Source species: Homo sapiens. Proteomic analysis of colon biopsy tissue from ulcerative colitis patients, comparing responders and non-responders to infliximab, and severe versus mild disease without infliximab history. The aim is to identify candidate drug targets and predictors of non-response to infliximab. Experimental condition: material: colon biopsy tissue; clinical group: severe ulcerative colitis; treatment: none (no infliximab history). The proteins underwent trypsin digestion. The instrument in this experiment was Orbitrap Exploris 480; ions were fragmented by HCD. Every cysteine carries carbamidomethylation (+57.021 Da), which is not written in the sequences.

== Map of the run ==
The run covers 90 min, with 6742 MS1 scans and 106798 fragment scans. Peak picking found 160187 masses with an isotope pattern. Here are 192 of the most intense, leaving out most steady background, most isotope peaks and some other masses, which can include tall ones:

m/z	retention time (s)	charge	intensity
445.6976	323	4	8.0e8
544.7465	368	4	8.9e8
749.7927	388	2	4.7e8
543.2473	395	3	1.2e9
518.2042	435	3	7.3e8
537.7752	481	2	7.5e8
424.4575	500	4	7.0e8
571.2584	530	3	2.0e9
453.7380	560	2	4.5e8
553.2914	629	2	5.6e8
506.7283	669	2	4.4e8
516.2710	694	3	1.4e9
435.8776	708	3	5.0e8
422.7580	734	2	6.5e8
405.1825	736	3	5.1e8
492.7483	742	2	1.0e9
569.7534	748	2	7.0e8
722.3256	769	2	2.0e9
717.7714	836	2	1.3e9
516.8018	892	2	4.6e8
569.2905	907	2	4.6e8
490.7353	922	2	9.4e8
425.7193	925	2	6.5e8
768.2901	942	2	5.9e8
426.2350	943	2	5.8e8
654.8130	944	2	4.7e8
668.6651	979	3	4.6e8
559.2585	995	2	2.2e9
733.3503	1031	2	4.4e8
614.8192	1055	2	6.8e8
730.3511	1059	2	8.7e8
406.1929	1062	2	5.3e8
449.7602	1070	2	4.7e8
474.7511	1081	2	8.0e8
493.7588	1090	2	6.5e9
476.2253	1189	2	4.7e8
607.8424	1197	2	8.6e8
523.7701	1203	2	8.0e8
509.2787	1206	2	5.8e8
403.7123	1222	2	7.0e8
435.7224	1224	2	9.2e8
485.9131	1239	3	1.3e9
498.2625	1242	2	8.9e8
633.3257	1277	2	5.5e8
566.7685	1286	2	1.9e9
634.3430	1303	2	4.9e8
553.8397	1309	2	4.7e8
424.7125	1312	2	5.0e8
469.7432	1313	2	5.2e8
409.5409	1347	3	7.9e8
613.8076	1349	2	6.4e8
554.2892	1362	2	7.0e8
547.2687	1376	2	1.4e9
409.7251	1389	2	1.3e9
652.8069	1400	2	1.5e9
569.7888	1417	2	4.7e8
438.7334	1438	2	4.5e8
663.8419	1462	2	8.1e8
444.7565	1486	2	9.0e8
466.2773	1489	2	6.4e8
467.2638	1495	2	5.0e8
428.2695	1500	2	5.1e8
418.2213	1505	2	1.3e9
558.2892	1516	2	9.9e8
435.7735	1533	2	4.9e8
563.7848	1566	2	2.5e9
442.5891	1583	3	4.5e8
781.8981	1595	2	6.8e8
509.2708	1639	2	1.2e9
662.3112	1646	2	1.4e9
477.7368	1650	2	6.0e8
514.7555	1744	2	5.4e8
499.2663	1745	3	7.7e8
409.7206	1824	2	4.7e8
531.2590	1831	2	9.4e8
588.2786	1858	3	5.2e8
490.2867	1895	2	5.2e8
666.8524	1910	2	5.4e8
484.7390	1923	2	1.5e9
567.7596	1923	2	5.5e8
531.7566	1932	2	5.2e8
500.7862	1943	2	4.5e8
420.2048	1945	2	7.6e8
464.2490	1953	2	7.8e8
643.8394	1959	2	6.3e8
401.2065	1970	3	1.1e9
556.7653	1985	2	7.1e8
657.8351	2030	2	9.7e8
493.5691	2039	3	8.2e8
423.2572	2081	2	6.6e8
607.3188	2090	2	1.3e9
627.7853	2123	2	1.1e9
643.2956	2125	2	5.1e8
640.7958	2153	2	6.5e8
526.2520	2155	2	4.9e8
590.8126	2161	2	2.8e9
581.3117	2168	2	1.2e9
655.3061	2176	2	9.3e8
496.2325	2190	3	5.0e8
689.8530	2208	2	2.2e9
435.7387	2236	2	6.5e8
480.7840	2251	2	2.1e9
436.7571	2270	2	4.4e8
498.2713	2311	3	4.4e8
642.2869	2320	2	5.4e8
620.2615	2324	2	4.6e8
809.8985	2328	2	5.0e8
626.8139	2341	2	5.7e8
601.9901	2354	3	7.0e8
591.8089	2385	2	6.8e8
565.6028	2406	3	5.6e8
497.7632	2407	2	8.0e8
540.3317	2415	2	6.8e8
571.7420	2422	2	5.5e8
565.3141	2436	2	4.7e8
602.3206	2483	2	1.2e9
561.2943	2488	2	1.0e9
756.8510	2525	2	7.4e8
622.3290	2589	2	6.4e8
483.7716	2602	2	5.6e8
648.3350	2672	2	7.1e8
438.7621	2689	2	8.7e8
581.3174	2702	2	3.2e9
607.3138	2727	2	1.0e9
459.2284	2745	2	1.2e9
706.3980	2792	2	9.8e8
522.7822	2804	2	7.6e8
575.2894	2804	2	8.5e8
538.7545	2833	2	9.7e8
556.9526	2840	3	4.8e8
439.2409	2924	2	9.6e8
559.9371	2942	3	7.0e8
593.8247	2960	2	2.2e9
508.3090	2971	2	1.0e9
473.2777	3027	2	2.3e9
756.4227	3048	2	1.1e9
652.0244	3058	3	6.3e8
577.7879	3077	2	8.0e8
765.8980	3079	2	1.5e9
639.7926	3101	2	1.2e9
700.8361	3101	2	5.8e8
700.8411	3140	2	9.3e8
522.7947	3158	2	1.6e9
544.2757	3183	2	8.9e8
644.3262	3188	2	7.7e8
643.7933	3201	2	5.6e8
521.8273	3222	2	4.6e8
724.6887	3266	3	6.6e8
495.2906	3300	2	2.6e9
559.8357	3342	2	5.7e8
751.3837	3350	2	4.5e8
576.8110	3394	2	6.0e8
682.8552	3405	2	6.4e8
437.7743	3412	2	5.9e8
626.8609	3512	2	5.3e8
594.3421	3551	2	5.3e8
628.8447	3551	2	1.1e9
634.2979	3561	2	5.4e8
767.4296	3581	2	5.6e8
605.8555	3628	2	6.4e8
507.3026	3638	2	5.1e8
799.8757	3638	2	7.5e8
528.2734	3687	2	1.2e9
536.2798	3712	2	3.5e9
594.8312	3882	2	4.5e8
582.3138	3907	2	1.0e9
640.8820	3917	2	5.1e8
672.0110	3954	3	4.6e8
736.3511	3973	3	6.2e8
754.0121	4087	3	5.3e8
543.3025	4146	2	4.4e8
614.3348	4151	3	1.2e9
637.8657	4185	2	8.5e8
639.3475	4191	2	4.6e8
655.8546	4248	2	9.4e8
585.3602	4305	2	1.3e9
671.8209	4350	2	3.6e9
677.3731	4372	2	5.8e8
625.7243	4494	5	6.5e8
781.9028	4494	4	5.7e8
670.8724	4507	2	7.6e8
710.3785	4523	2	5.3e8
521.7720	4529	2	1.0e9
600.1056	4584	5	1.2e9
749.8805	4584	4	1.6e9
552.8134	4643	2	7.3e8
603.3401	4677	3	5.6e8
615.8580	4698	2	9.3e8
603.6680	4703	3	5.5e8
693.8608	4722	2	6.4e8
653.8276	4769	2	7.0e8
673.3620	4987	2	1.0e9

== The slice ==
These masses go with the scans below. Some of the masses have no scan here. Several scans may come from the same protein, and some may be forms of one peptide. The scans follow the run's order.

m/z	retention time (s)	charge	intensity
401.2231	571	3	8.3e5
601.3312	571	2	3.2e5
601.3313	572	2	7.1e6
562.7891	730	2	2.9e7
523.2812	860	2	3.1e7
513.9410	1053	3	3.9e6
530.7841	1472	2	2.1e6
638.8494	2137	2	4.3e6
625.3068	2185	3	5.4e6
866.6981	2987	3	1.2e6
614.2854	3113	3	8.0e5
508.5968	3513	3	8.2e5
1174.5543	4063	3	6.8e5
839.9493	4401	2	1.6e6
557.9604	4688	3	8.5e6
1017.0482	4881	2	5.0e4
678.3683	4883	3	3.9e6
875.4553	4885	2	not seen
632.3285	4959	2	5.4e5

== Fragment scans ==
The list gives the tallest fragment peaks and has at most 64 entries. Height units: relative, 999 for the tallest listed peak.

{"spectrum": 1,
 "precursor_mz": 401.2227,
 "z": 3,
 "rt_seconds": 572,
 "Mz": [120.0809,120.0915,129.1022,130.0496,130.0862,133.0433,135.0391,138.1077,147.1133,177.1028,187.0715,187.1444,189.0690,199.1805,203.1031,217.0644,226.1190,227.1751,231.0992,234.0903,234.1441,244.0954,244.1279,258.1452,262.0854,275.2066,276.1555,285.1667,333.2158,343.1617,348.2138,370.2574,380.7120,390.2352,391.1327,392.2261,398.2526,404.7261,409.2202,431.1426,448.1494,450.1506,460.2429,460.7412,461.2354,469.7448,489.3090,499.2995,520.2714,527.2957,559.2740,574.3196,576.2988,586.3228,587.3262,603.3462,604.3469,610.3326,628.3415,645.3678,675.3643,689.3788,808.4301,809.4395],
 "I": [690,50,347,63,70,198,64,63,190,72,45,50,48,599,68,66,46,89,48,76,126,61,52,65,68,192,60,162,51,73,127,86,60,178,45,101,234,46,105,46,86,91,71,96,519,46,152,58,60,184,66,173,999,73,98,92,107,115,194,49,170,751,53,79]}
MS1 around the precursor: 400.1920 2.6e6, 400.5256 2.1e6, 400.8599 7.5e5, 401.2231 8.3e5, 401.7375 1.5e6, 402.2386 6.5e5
Matches:
  RQLETLGQEK - high, 99%
From: Keratin, type II cytoskeletal 8 (KRT8, P05787) (or a close relative)
Assignments:
m/z 129.1022: y1-H2O
m/z 130.0862: y1-NH3
m/z 147.1133: y1
m/z 258.1452: y2-H2O
m/z 276.1555: y2
m/z 285.1667: b2
m/z 370.2574: a3
m/z 398.2526: b3
m/z 461.2354: y4
m/z 499.2995: a4
m/z 527.2957: b4
m/z 574.3196: y5
m/z 610.3326: b5-H2O
m/z 628.3415: b5
m/z 675.3643: y6

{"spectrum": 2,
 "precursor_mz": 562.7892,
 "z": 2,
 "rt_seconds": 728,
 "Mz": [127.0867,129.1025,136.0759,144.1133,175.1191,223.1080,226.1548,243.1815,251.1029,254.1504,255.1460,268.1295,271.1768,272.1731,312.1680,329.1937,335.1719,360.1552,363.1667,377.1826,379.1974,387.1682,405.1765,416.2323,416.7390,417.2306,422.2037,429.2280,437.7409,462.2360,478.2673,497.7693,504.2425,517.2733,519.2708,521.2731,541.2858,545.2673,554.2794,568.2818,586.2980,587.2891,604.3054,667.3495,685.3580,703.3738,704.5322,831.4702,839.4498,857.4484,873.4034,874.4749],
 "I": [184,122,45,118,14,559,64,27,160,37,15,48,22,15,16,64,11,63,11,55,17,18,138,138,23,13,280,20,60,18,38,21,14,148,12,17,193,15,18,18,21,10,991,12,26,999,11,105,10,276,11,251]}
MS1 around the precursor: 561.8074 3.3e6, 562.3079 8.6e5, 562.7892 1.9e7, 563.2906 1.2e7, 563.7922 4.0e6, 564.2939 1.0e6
Matches:
  SYK[+43.0058]VSTSGPR - fairly high, 90%
From: Keratin, type II cytoskeletal 8 (KRT8, P05787) (or a close relative)
Assignments:
m/z 136.0759: imm Y
m/z 175.1191: y1
m/z 223.1080: a2
m/z 243.1815: int K[+43.0058]V-CO
m/z 251.1029: b2
m/z 255.1460: y2-NH3
m/z 271.1768: int K[+43.0058]V
m/z 272.1731: y2
m/z 312.1680: y3-NH3
m/z 329.1937: y3
m/z 335.1719: int YK[+43.0058]
m/z 405.1765: b3-NH3
m/z 422.2037: b3
m/z 429.2280: y8-NH3 2+
m/z 437.7409: y8 2+
m/z 504.2425: b4-NH3
m/z 517.2733: y5
m/z 519.2708: y9 2+
m/z 521.2731: b4
m/z 554.2794: parent-NH3 2+
m/z 586.2980: y6-H2O
m/z 604.3054: y6
m/z 685.3580: y7-H2O
m/z 703.3738: y7
m/z 857.4484: y8-NH3
m/z 874.4749: y8

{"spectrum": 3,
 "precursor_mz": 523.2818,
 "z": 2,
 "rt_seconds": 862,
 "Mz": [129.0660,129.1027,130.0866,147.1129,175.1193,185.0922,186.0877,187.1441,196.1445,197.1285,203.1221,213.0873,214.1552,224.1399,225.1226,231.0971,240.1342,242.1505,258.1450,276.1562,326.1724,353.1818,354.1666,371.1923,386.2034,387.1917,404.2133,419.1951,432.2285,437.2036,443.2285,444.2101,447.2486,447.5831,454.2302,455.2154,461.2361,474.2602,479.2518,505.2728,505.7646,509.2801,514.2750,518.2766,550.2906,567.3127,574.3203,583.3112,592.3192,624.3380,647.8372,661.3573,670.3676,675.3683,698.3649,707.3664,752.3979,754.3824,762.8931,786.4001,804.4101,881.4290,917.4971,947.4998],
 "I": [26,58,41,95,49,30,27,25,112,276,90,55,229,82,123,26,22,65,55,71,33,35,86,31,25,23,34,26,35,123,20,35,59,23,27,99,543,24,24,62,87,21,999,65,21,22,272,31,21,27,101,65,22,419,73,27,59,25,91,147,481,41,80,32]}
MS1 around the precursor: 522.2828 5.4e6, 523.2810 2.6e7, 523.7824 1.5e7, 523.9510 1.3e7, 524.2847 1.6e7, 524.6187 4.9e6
Against scan 1, this peptide measures about 156.10 Da lighter. Shared peaks include that scan's y1, y2, y4, y5 and y6. Moved by the same mass: that scan's b3 to 242.1505 (b2 here), b4 to 371.1923 (b3 here).
Matches:
  QLETLGQEK - high, 99%
From: Keratin, type II cytoskeletal 8 (KRT8, P05787) (or a close relative)
Assignments:
m/z 129.1027: y1-H2O
m/z 130.0866: y1-NH3
m/z 147.1129: y1
m/z 186.0877: int GQ
m/z 213.0873: int ET-H2O
m/z 214.1552: a2
m/z 224.1399: b2-H2O
m/z 225.1226: b2-NH3
m/z 231.0971: int ET
m/z 242.1505: b2
m/z 258.1450: y2-H2O
m/z 276.1562: y2
m/z 353.1818: b3-H2O
m/z 354.1666: b3-NH3
m/z 371.1923: b3
m/z 386.2034: y3-H2O
m/z 387.1917: y3-NH3
m/z 404.2133: y3
m/z 443.2285: y4-H2O
m/z 444.2101: y4-NH3
m/z 454.2302: b4-H2O
m/z 455.2154: b4-NH3
m/z 461.2361: y4
m/z 514.2750: parent-H2O 2+
m/z 567.3127: b5-H2O
m/z 574.3203: y5
m/z 624.3380: b6-H2O
m/z 675.3683: y6
m/z 752.3979: b7-H2O
m/z 786.4001: y7-H2O
m/z 804.4101: y7
m/z 881.4290: b8-H2O
m/z 917.4971: y8

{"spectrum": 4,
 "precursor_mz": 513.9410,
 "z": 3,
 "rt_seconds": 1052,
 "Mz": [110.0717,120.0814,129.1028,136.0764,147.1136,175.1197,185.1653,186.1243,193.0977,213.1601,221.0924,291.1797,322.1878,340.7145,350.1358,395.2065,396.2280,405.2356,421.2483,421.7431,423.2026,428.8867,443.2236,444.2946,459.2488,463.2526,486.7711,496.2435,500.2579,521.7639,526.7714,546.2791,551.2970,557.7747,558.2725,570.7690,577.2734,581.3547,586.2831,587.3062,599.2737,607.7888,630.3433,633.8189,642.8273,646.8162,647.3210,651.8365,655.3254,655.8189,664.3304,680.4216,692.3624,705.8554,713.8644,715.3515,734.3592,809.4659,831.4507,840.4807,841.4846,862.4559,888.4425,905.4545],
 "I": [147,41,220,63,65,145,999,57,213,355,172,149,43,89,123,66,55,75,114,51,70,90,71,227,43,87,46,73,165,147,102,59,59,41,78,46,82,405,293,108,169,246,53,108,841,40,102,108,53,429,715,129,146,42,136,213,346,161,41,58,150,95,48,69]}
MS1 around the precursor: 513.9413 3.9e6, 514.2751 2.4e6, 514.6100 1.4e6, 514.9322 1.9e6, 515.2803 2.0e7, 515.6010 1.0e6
Matches:
  LVIGDHK[+43.0058]STSHFR - low, 60%
From: Small acidic protein (SMAP, O00193), if the peptide is right
Assignments:
m/z 110.0717: imm H
m/z 120.0814: imm F
m/z 175.1197: y1
m/z 185.1653: a2
m/z 213.1601: b2
m/z 322.1878: y2
m/z 423.2026: int IGDH
m/z 443.2236: y11 3+
m/z 459.2488: y3
m/z 521.7639: y8 2+
m/z 546.2791: y4
m/z 570.7690: y9-NH3 2+
m/z 599.2737: y10-NH3 2+
m/z 607.7888: y10 2+
m/z 647.3210: y5
m/z 655.3254: y11-H2O 2+
m/z 655.8189: y11-NH3 2+
m/z 664.3304: y11 2+
m/z 713.8644: y12 2+
m/z 734.3592: y6
m/z 888.4425: y7-NH3
m/z 905.4545: y7

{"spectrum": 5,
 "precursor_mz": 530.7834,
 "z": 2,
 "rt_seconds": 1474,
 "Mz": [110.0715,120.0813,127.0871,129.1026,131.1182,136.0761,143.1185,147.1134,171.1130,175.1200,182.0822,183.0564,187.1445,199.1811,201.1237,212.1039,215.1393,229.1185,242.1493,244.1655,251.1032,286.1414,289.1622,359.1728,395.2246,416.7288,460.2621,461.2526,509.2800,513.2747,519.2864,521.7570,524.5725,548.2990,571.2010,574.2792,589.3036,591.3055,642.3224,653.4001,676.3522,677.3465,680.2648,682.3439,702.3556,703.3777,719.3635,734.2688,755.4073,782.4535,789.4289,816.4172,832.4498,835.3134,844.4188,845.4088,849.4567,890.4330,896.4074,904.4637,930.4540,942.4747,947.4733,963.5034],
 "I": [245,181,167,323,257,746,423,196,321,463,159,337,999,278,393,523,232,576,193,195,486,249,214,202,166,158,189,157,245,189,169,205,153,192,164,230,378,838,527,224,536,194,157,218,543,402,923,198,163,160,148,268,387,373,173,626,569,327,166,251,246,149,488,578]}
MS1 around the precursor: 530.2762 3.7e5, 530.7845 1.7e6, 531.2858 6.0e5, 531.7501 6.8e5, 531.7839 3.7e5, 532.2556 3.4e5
Matches:
  IDIQMK[+43.0058]NR - fairly high, 90%
From: Filamin-B (FLNB, O75369)
Assignments:
m/z 175.1200: y1
m/z 201.1237: a2
m/z 229.1185: b2
m/z 289.1622: y2
m/z 416.7288: y6 2+
m/z 460.2621: y3
m/z 574.2792: y4-NH3
m/z 591.3055: y4
m/z 719.3635: y5
m/z 832.4498: y6
m/z 930.4540: y7-NH3
m/z 947.4733: y7

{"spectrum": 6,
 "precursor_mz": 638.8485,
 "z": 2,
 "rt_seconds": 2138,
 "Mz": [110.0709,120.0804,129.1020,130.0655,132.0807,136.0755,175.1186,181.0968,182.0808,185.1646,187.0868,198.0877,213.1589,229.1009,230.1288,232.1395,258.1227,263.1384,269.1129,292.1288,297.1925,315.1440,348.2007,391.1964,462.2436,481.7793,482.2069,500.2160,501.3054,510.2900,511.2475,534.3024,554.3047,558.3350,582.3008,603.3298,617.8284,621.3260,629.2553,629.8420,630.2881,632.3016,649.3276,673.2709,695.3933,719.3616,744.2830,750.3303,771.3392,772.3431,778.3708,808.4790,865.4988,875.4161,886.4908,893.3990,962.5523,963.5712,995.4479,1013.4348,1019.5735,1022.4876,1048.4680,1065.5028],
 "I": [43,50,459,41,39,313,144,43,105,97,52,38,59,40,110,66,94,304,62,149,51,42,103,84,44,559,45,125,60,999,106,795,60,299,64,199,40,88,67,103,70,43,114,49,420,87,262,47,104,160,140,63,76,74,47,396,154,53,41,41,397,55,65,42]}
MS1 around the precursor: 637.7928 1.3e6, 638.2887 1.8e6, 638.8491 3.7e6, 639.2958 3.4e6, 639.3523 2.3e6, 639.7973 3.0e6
Matches:
  AWGPGLHGGIVGR - high, 99%
From: Filamin-B (FLNB, O75369)
Assignments:
m/z 110.0709: imm H
m/z 175.1186: y1
m/z 185.1646: int IV-CO
m/z 213.1589: int IV
m/z 230.1288: a2
m/z 232.1395: y2
m/z 258.1227: b2
m/z 315.1440: b3
m/z 348.2007: y7 2+
m/z 462.2436: int PGLHG
m/z 481.7793: y10 2+
m/z 510.2900: y11 2+
m/z 554.3047: a6
m/z 558.3350: y6
m/z 582.3008: b6
m/z 603.3298: y12 2+
m/z 629.8420: parent-H2O 2+
m/z 695.3933: y7
m/z 719.3616: b7
m/z 808.4790: y8
m/z 865.4988: y9
m/z 962.5523: y10
m/z 1019.5735: y11

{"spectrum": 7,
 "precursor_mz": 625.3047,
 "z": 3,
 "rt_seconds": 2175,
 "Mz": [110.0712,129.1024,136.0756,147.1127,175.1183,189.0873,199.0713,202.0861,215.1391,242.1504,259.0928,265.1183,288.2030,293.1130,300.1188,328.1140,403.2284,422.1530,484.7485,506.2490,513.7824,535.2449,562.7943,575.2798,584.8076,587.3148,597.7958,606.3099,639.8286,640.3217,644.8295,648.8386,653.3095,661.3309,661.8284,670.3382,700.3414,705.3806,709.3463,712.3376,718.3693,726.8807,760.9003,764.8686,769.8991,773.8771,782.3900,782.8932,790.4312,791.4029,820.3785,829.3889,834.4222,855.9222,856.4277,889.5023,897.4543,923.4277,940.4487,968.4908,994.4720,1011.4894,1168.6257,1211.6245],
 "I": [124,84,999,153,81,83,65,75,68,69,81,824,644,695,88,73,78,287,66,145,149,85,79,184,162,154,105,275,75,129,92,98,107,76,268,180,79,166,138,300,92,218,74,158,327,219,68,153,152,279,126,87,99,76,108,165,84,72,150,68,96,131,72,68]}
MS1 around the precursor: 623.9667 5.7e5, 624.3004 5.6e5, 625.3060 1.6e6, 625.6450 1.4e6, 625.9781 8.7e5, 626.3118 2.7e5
Matches:
  YEELQSLAGK[+43.0058]HGDDLR - medium, 80%
From: Keratin, type II cytoskeletal 8 (KRT8, P05787) (or a close relative), if the peptide is right
Assignments:
m/z 110.0712: imm H
m/z 136.0756: imm Y
m/z 175.1183: y1
m/z 242.1504: int LQ
m/z 259.0928: int EE
m/z 265.1183: a2
m/z 288.2030: y2
m/z 293.1130: b2
m/z 403.2284: y3
m/z 422.1530: b3
m/z 506.2490: y9 2+
m/z 535.2449: b4
m/z 562.7943: y10 2+
m/z 575.2798: y5
m/z 597.7958: y11-NH3 2+
m/z 606.3099: y11 2+
m/z 661.3309: y12-H2O 2+
m/z 661.8284: y12-NH3 2+
m/z 670.3382: y12 2+
m/z 712.3376: y6
m/z 718.3693: y13-NH3 2+
m/z 726.8807: y13 2+
m/z 782.3900: y14-H2O 2+
m/z 782.8932: y14-NH3 2+
m/z 791.4029: y14 2+
m/z 855.9222: y15 2+
m/z 856.4277: y15 2+ isotope
m/z 923.4277: y8-NH3
m/z 940.4487: y8
m/z 994.4720: y9-NH3
m/z 1011.4894: y9
m/z 1211.6245: y11

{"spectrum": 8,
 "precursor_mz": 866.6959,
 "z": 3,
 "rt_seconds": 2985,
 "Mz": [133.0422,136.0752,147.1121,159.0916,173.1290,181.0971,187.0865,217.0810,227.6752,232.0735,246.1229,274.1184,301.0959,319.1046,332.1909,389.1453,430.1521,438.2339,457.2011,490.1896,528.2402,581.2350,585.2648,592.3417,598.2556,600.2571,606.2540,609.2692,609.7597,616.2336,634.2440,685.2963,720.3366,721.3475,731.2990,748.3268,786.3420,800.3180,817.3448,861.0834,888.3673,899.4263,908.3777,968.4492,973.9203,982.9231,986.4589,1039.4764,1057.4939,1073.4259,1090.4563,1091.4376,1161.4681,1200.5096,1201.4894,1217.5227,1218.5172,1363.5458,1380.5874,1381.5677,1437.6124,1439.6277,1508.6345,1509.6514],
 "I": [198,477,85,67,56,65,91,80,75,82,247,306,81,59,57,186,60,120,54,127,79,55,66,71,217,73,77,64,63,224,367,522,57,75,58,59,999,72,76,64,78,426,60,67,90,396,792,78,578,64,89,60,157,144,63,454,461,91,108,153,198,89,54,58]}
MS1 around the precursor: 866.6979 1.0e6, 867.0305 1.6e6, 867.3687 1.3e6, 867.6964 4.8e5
Matches:
  SWDTGSPSSANAGYCASLTSCSGFK - high, 99%
From: Lithostathine-1-beta (REG1B, P48304)
Assignments:
m/z 133.0422: imm C(cam)
m/z 136.0752: imm Y
m/z 147.1121: y1
m/z 159.0916: imm W
m/z 217.0810: int DT
m/z 232.0735: int CA
m/z 246.1229: a2
m/z 274.1184: b2
m/z 301.0959: int CAS-H2O
m/z 319.1046: int CAS
m/z 389.1453: b3
m/z 438.2339: y4
m/z 457.2011: int PSSAN
m/z 490.1896: b4
m/z 528.2402: int PSSANA
m/z 581.2350: y5-NH3
m/z 598.2556: y5
m/z 600.2571: y11-H2O 2+
m/z 606.2540: a6
m/z 609.2692: y11 2+
m/z 616.2336: b6-H2O
m/z 634.2440: b6
m/z 685.2963: y6
m/z 731.2990: b7
m/z 786.3420: y7
m/z 800.3180: b8-H2O
m/z 899.4263: y8
m/z 968.4492: y9-H2O
m/z 973.9203: y19-H2O 2+
m/z 982.9231: y19 2+
m/z 986.4589: y9
m/z 1039.4764: y10-H2O
m/z 1057.4939: y10
m/z 1073.4259: b11-NH3
m/z 1161.4681: b12
m/z 1217.5227: y11
m/z 1218.5172: y11 isotope
m/z 1363.5458: b14-H2O
m/z 1380.5874: y12
m/z 1381.5677: b14
m/z 1437.6124: y13
m/z 1508.6345: y14

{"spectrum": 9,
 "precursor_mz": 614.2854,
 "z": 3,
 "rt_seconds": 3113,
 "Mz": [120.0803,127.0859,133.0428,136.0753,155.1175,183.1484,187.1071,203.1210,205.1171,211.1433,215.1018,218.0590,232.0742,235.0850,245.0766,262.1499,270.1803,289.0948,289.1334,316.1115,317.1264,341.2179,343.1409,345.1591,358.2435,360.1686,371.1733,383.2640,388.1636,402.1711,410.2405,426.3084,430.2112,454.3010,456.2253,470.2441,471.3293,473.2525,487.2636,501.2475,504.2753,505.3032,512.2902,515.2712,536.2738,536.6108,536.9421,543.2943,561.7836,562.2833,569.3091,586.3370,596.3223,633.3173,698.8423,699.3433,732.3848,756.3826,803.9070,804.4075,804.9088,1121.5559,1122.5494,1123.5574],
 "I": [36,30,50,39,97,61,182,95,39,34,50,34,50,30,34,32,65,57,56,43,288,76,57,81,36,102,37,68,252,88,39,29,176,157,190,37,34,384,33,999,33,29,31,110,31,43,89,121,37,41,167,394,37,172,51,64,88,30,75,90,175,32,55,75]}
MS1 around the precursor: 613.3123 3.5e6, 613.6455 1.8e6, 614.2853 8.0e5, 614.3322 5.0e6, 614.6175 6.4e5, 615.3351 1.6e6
Matches:
  DVDEAYMNK[+43.0058]VELESR - very low, 30%
From: Keratin, type II cytoskeletal 8 (KRT8, P05787) (or a close relative), if the peptide is right
Assignments:
m/z 136.0753: imm Y
m/z 187.1071: a2
m/z 215.1018: b2
m/z 262.1499: y2
m/z 504.2753: y4
m/z 633.3173: y5
m/z 732.3848: y6

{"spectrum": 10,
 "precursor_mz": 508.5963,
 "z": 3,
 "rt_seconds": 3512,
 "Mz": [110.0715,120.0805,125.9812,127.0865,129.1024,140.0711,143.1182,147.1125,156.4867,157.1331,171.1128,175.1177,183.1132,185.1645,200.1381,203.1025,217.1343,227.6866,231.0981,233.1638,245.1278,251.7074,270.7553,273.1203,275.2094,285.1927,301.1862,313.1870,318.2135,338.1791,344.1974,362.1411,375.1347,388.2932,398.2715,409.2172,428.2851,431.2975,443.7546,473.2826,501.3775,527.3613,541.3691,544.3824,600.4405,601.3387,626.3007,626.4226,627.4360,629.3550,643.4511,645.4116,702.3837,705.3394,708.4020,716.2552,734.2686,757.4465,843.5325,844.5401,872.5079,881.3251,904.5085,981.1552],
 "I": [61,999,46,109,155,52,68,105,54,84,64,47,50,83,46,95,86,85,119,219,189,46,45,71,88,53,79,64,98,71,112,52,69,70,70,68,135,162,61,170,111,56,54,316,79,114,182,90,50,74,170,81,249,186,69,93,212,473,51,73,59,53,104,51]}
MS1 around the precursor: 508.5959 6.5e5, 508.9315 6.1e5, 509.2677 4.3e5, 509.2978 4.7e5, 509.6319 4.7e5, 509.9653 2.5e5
Matches:
  TEMENEFVLIK[+43.0058]K - fairly high, 90%
From: Keratin, type II cytoskeletal 8 (KRT8, P05787) (or a close relative)
Assignments:
m/z 120.0805: imm F
m/z 129.1024: y1-H2O
m/z 147.1125: y1
m/z 203.1025: a2
m/z 231.0981: b2
m/z 301.1862: y2-NH3
m/z 318.2135: y2
m/z 362.1411: b3
m/z 375.1347: int MEN
m/z 431.2975: y3
m/z 527.3613: y4-NH3
m/z 544.3824: y4
m/z 626.4226: y5-NH3
m/z 643.4511: y5
m/z 716.2552: b6-H2O
m/z 734.2686: b6

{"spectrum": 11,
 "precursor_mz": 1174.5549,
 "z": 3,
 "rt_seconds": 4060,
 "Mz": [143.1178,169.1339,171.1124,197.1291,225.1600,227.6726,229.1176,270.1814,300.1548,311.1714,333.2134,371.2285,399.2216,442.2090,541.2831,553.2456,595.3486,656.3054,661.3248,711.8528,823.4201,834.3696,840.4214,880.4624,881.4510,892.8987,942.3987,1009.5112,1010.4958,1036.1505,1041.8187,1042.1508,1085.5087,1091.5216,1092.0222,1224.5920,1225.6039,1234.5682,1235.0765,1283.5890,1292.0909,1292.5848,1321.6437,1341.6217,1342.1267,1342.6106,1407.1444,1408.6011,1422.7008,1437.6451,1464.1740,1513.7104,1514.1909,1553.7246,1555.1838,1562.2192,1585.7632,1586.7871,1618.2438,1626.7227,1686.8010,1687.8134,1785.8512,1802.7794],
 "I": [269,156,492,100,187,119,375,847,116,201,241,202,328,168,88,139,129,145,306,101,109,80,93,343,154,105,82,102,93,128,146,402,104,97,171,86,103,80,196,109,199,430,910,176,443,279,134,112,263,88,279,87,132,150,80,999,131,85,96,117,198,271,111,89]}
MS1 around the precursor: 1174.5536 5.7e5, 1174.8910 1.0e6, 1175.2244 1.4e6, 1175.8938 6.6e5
Matches:
  GLVEP[+15.9949]VNVVDNGDGTH[+15.9949]TVTYTPSQEGPYMVSVK - low, 40%
From: Filamin-B (FLNB, O75369), if the peptide is right
Assignments:
m/z 143.1178: a2
m/z 171.1124: b2
m/z 229.1176: int VE
m/z 270.1814: b3
m/z 333.2134: y3
m/z 371.2285: a4
m/z 399.2216: b4
m/z 661.3248: y12 2+
m/z 711.8528: y13 2+
m/z 880.4624: y8
m/z 1009.5112: y9
m/z 1092.0222: b21-H2O 2+
m/z 1224.5920: y11
m/z 1225.6039: y11 isotope
m/z 1321.6437: y12
m/z 1341.6217: b26-NH3 2+
m/z 1342.1267: b26-NH3 2+ isotope
m/z 1422.7008: y13
m/z 1553.7246: y29-NH3 2+
m/z 1562.2192: y29 2+
m/z 1585.7632: y14
m/z 1618.2438: y30-NH3 2+
m/z 1626.7227: y30 2+
m/z 1686.8010: y15
m/z 1687.8134: y15 isotope
m/z 1785.8512: y16

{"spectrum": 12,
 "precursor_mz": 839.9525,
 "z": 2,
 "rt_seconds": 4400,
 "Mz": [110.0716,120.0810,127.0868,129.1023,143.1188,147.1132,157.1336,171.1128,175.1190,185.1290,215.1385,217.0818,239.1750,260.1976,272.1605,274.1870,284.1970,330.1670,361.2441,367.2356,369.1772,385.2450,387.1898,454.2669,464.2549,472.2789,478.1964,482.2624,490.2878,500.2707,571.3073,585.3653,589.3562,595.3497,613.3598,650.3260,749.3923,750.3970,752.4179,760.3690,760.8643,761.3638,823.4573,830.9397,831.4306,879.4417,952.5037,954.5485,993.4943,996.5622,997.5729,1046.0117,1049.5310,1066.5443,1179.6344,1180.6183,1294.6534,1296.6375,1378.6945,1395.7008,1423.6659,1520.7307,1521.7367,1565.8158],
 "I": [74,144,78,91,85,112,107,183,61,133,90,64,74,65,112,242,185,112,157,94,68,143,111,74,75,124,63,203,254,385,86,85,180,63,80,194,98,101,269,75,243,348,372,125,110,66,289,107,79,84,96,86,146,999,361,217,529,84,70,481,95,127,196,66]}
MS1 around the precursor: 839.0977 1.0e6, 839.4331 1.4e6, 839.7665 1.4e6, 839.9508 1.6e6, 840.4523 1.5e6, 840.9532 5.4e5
Matches:
  LGLTDINEAYVETLK - high, 99%
From: Cysteine protease ATG4B (ATG4B, Q9Y4P1)
Assignments:
m/z 129.1023: y1-H2O
m/z 143.1188: a2
m/z 147.1132: y1
m/z 171.1128: b2
m/z 215.1385: int LT
m/z 217.0818: int TD
m/z 260.1976: y2
m/z 272.1605: int GLT
m/z 284.1970: b3
m/z 330.1670: int LTD
m/z 361.2441: y3
m/z 367.2356: b4-H2O
m/z 385.2450: b4
m/z 387.1898: int GLTD
m/z 472.2789: y4-H2O
m/z 478.1964: int NEAY
m/z 482.2624: b5-H2O
m/z 490.2878: y4
m/z 500.2707: b5
m/z 585.3653: a6
m/z 589.3562: y5
m/z 595.3497: b6-H2O
m/z 613.3598: b6
m/z 752.4179: y6
m/z 823.4573: y7
m/z 830.9397: parent-H2O 2+
m/z 831.4306: parent-NH3 2+
m/z 952.5037: y8
m/z 1066.5443: y9
m/z 1179.6344: y10
m/z 1294.6534: y11
m/z 1395.7008: y12
m/z 1565.8158: y14

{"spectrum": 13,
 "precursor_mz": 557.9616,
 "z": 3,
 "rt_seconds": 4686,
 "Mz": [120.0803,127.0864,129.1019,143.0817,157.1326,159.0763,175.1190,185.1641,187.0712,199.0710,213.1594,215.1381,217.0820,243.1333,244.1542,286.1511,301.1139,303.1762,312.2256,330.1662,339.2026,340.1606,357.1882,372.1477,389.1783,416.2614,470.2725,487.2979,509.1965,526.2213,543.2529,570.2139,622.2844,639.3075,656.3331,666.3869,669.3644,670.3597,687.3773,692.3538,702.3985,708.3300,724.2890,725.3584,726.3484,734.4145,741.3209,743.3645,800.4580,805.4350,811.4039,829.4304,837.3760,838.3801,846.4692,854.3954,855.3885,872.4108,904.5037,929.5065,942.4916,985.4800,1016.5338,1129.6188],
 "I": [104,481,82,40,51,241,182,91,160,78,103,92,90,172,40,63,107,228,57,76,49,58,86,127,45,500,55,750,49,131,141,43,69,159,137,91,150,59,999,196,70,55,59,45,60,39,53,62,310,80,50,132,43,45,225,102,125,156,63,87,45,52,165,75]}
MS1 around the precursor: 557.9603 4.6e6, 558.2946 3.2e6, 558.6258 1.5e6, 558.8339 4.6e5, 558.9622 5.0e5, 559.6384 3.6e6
Matches:
  DANAK[+43.0058]LSELEAALQR - fairly high, 90%
From: Keratin, type II cytoskeletal 8 (KRT8, P05787) (or a close relative)
Assignments:
m/z 143.0817: int AA
m/z 159.0763: a2
m/z 175.1190: y1
m/z 187.0712: b2
m/z 199.0710: int SE-H2O
m/z 215.1381: int EL-CO
m/z 217.0820: int SE
m/z 243.1333: int EL
m/z 244.1542: y4 2+
m/z 286.1511: y2-NH3
m/z 301.1139: b3
m/z 303.1762: y2
m/z 330.1662: int LSE
m/z 357.1882: int NAK[+43.0058]
m/z 372.1477: b4
m/z 416.2614: y3
m/z 470.2725: y4-NH3
m/z 487.2979: y4
m/z 526.2213: b5-NH3
m/z 543.2529: b5
m/z 639.3075: b6-NH3
m/z 656.3331: b6
m/z 669.3644: y6-H2O
m/z 670.3597: y6-NH3
m/z 687.3773: y6
m/z 725.3584: b7-H2O
m/z 726.3484: b7-NH3
m/z 743.3645: b7
m/z 800.4580: y7
m/z 854.3954: b8-H2O
m/z 855.3885: b8-NH3
m/z 872.4108: b8
m/z 929.5065: y8
m/z 985.4800: b9
m/z 1016.5338: y9
m/z 1129.6188: y10

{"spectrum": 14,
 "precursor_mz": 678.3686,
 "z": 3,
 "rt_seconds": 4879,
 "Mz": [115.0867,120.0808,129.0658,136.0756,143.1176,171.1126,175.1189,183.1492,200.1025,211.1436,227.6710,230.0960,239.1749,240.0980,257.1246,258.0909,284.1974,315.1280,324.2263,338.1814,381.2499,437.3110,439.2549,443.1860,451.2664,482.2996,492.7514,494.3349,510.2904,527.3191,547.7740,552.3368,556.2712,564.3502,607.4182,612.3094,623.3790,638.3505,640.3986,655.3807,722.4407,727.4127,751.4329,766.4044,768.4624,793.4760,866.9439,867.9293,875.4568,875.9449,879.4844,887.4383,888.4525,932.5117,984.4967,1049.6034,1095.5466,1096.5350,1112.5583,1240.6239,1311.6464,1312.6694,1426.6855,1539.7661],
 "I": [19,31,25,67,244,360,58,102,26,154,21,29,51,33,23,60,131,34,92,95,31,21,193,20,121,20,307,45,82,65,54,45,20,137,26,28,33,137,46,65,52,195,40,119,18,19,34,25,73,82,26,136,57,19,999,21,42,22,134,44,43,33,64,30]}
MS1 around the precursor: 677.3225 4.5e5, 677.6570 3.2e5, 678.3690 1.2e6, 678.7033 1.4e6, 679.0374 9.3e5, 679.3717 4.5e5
Matches:
  AVLPLLDAQQPCYLLYR - high, 99%
From: Twinfilin-2 (TWF2, Q6IBS0)
Assignments:
m/z 136.0756: imm Y
m/z 143.1176: a2
m/z 171.1126: b2
m/z 175.1189: y1
m/z 183.1492: int LP-CO
m/z 200.1025: int AQ
m/z 211.1436: int LP
m/z 230.0960: int PC-CO
m/z 257.1246: int QQ
m/z 258.0909: int PC
m/z 284.1974: b3
m/z 315.1280: int DAQ
m/z 324.2263: int LPL
m/z 338.1814: y2
m/z 381.2499: b4
m/z 437.3110: int LPLL
m/z 439.2549: int PLLD
m/z 443.1860: int DAQQ
m/z 451.2664: y3
m/z 492.7514: y7 2+
m/z 494.3349: b5
m/z 510.2904: int PLLDA
m/z 564.3502: y4
m/z 607.4182: b6
m/z 638.3505: int PLLDAQ
m/z 722.4407: b7
m/z 727.4127: y5
m/z 793.4760: b8
m/z 866.9439: y14-NH3 2+
m/z 875.4568: y14 2+
m/z 887.4383: y6
m/z 984.4967: y7
m/z 1049.6034: b10
m/z 1112.5583: y8
m/z 1240.6239: y9
m/z 1311.6464: y10
m/z 1426.6855: y11
m/z 1539.7661: y12

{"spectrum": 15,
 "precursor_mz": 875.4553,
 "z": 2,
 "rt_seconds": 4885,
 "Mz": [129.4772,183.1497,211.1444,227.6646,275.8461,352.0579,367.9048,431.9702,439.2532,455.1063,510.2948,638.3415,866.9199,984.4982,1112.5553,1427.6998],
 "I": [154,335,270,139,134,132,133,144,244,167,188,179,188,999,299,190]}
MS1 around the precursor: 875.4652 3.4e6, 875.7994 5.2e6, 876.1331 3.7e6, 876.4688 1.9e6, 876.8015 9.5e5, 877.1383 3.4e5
Against scan 14, this peptide measures about 283.19 Da lighter. Shared peaks include that scan's y7 and y8. Shifted by that mass: scan 14's b5 to 211.1444 (b2 here), b7 to 439.2532 (b4 here), b8 to 510.2948 (b5 here).
Matches:
  PLLDAQQPCYLLYR - fairly high, 90%
From: Twinfilin-2 (TWF2, Q6IBS0)
Assignments:
m/z 183.1497: a2
m/z 211.1444: b2
m/z 439.2532: b4
m/z 510.2948: b5
m/z 638.3415: b6
m/z 984.4982: y7
m/z 1112.5553: y8

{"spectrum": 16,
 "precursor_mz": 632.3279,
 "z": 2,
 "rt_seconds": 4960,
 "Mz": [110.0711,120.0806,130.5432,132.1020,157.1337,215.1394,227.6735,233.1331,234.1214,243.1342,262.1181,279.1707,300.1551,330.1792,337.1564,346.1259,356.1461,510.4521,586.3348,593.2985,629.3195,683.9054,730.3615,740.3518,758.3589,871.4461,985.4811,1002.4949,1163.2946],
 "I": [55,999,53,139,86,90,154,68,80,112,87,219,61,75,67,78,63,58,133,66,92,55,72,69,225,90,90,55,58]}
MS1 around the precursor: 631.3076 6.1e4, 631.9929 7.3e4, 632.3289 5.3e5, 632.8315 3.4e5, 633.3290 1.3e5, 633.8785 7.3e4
Matches:
  LEGLTDEINFL - high, 99%
From: Keratin, type II cytoskeletal 8 (KRT8, P05787) (or a close relative)
Assignments:
m/z 120.0806: imm F
m/z 132.1020: y1
m/z 215.1394: a2
m/z 243.1342: b2
m/z 262.1181: int NF
m/z 279.1707: y2
m/z 300.1551: b3
m/z 346.1259: int TDE
m/z 629.3195: b6
m/z 730.3615: a7
m/z 740.3518: b7-H2O
m/z 758.3589: b7
m/z 871.4461: b8
m/z 985.4811: b9

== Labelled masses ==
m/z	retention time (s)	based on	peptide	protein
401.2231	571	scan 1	RQLETLGQEK	KRT8 (or a close relative)
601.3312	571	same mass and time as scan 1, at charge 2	RQLETLGQEK	KRT8 (or a close relative)
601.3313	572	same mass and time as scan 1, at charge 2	RQLETLGQEK	KRT8 (or a close relative)
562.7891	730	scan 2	SYK[+43.0058]VSTSGPR	KRT8 (or a close relative)
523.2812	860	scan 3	QLETLGQEK	KRT8 (or a close relative)
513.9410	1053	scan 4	LVIGDHK[+43.0058]STSHFR (uncertain)	SMAP, if the peptide is right
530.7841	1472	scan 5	IDIQMK[+43.0058]NR	FLNB
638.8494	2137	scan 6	AWGPGLHGGIVGR	FLNB
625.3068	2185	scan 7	YEELQSLAGK[+43.0058]HGDDLR (uncertain)	KRT8 (or a close relative), if the peptide is right
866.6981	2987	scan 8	SWDTGSPSSANAGYCASLTSCSGFK	REG1B
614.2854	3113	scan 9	DVDEAYMNK[+43.0058]VELESR (only a guess)	KRT8 (or a close relative), if the peptide is right
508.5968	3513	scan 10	TEMENEFVLIK[+43.0058]K	KRT8 (or a close relative)
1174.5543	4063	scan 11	GLVEP[+15.9949]VNVVDNGDGTH[+15.9949]TVTYTPSQEGPYMVSVK (only a guess)	FLNB, if the peptide is right
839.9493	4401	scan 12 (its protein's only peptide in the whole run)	LGLTDINEAYVETLK	ATG4B (rests on one peptide)
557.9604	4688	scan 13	DANAK[+43.0058]LSELEAALQR	KRT8 (or a close relative)
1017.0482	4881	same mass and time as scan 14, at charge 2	AVLPLLDAQQPCYLLYR	TWF2
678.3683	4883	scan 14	AVLPLLDAQQPCYLLYR	TWF2
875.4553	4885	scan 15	PLLDAQQPCYLLYR	TWF2
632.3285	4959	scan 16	LEGLTDEINFL	KRT8 (or a close relative)

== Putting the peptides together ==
- Scans 1, 2, 3, 10, 13 and 16: 6 peptides of Keratin, type II cytoskeletal 8 (KRT8, P05787). These scans cover residues 9-18, 149-158, 187-198, 214-224 and 348-362 of its 483 residues. Scans 7 and 9 may belong here too.
- Scans 5 and 6: 2 peptides of Filamin-B (FLNB, O75369). These scans cover residues 554-566 and 692-699 of its 2602 residues. Scan 11 may belong here too.
- Scans 14 and 15: 2 peptides of Twinfilin-2 (TWF2, Q6IBS0). These scans cover residues 56-72 of its 349 residues.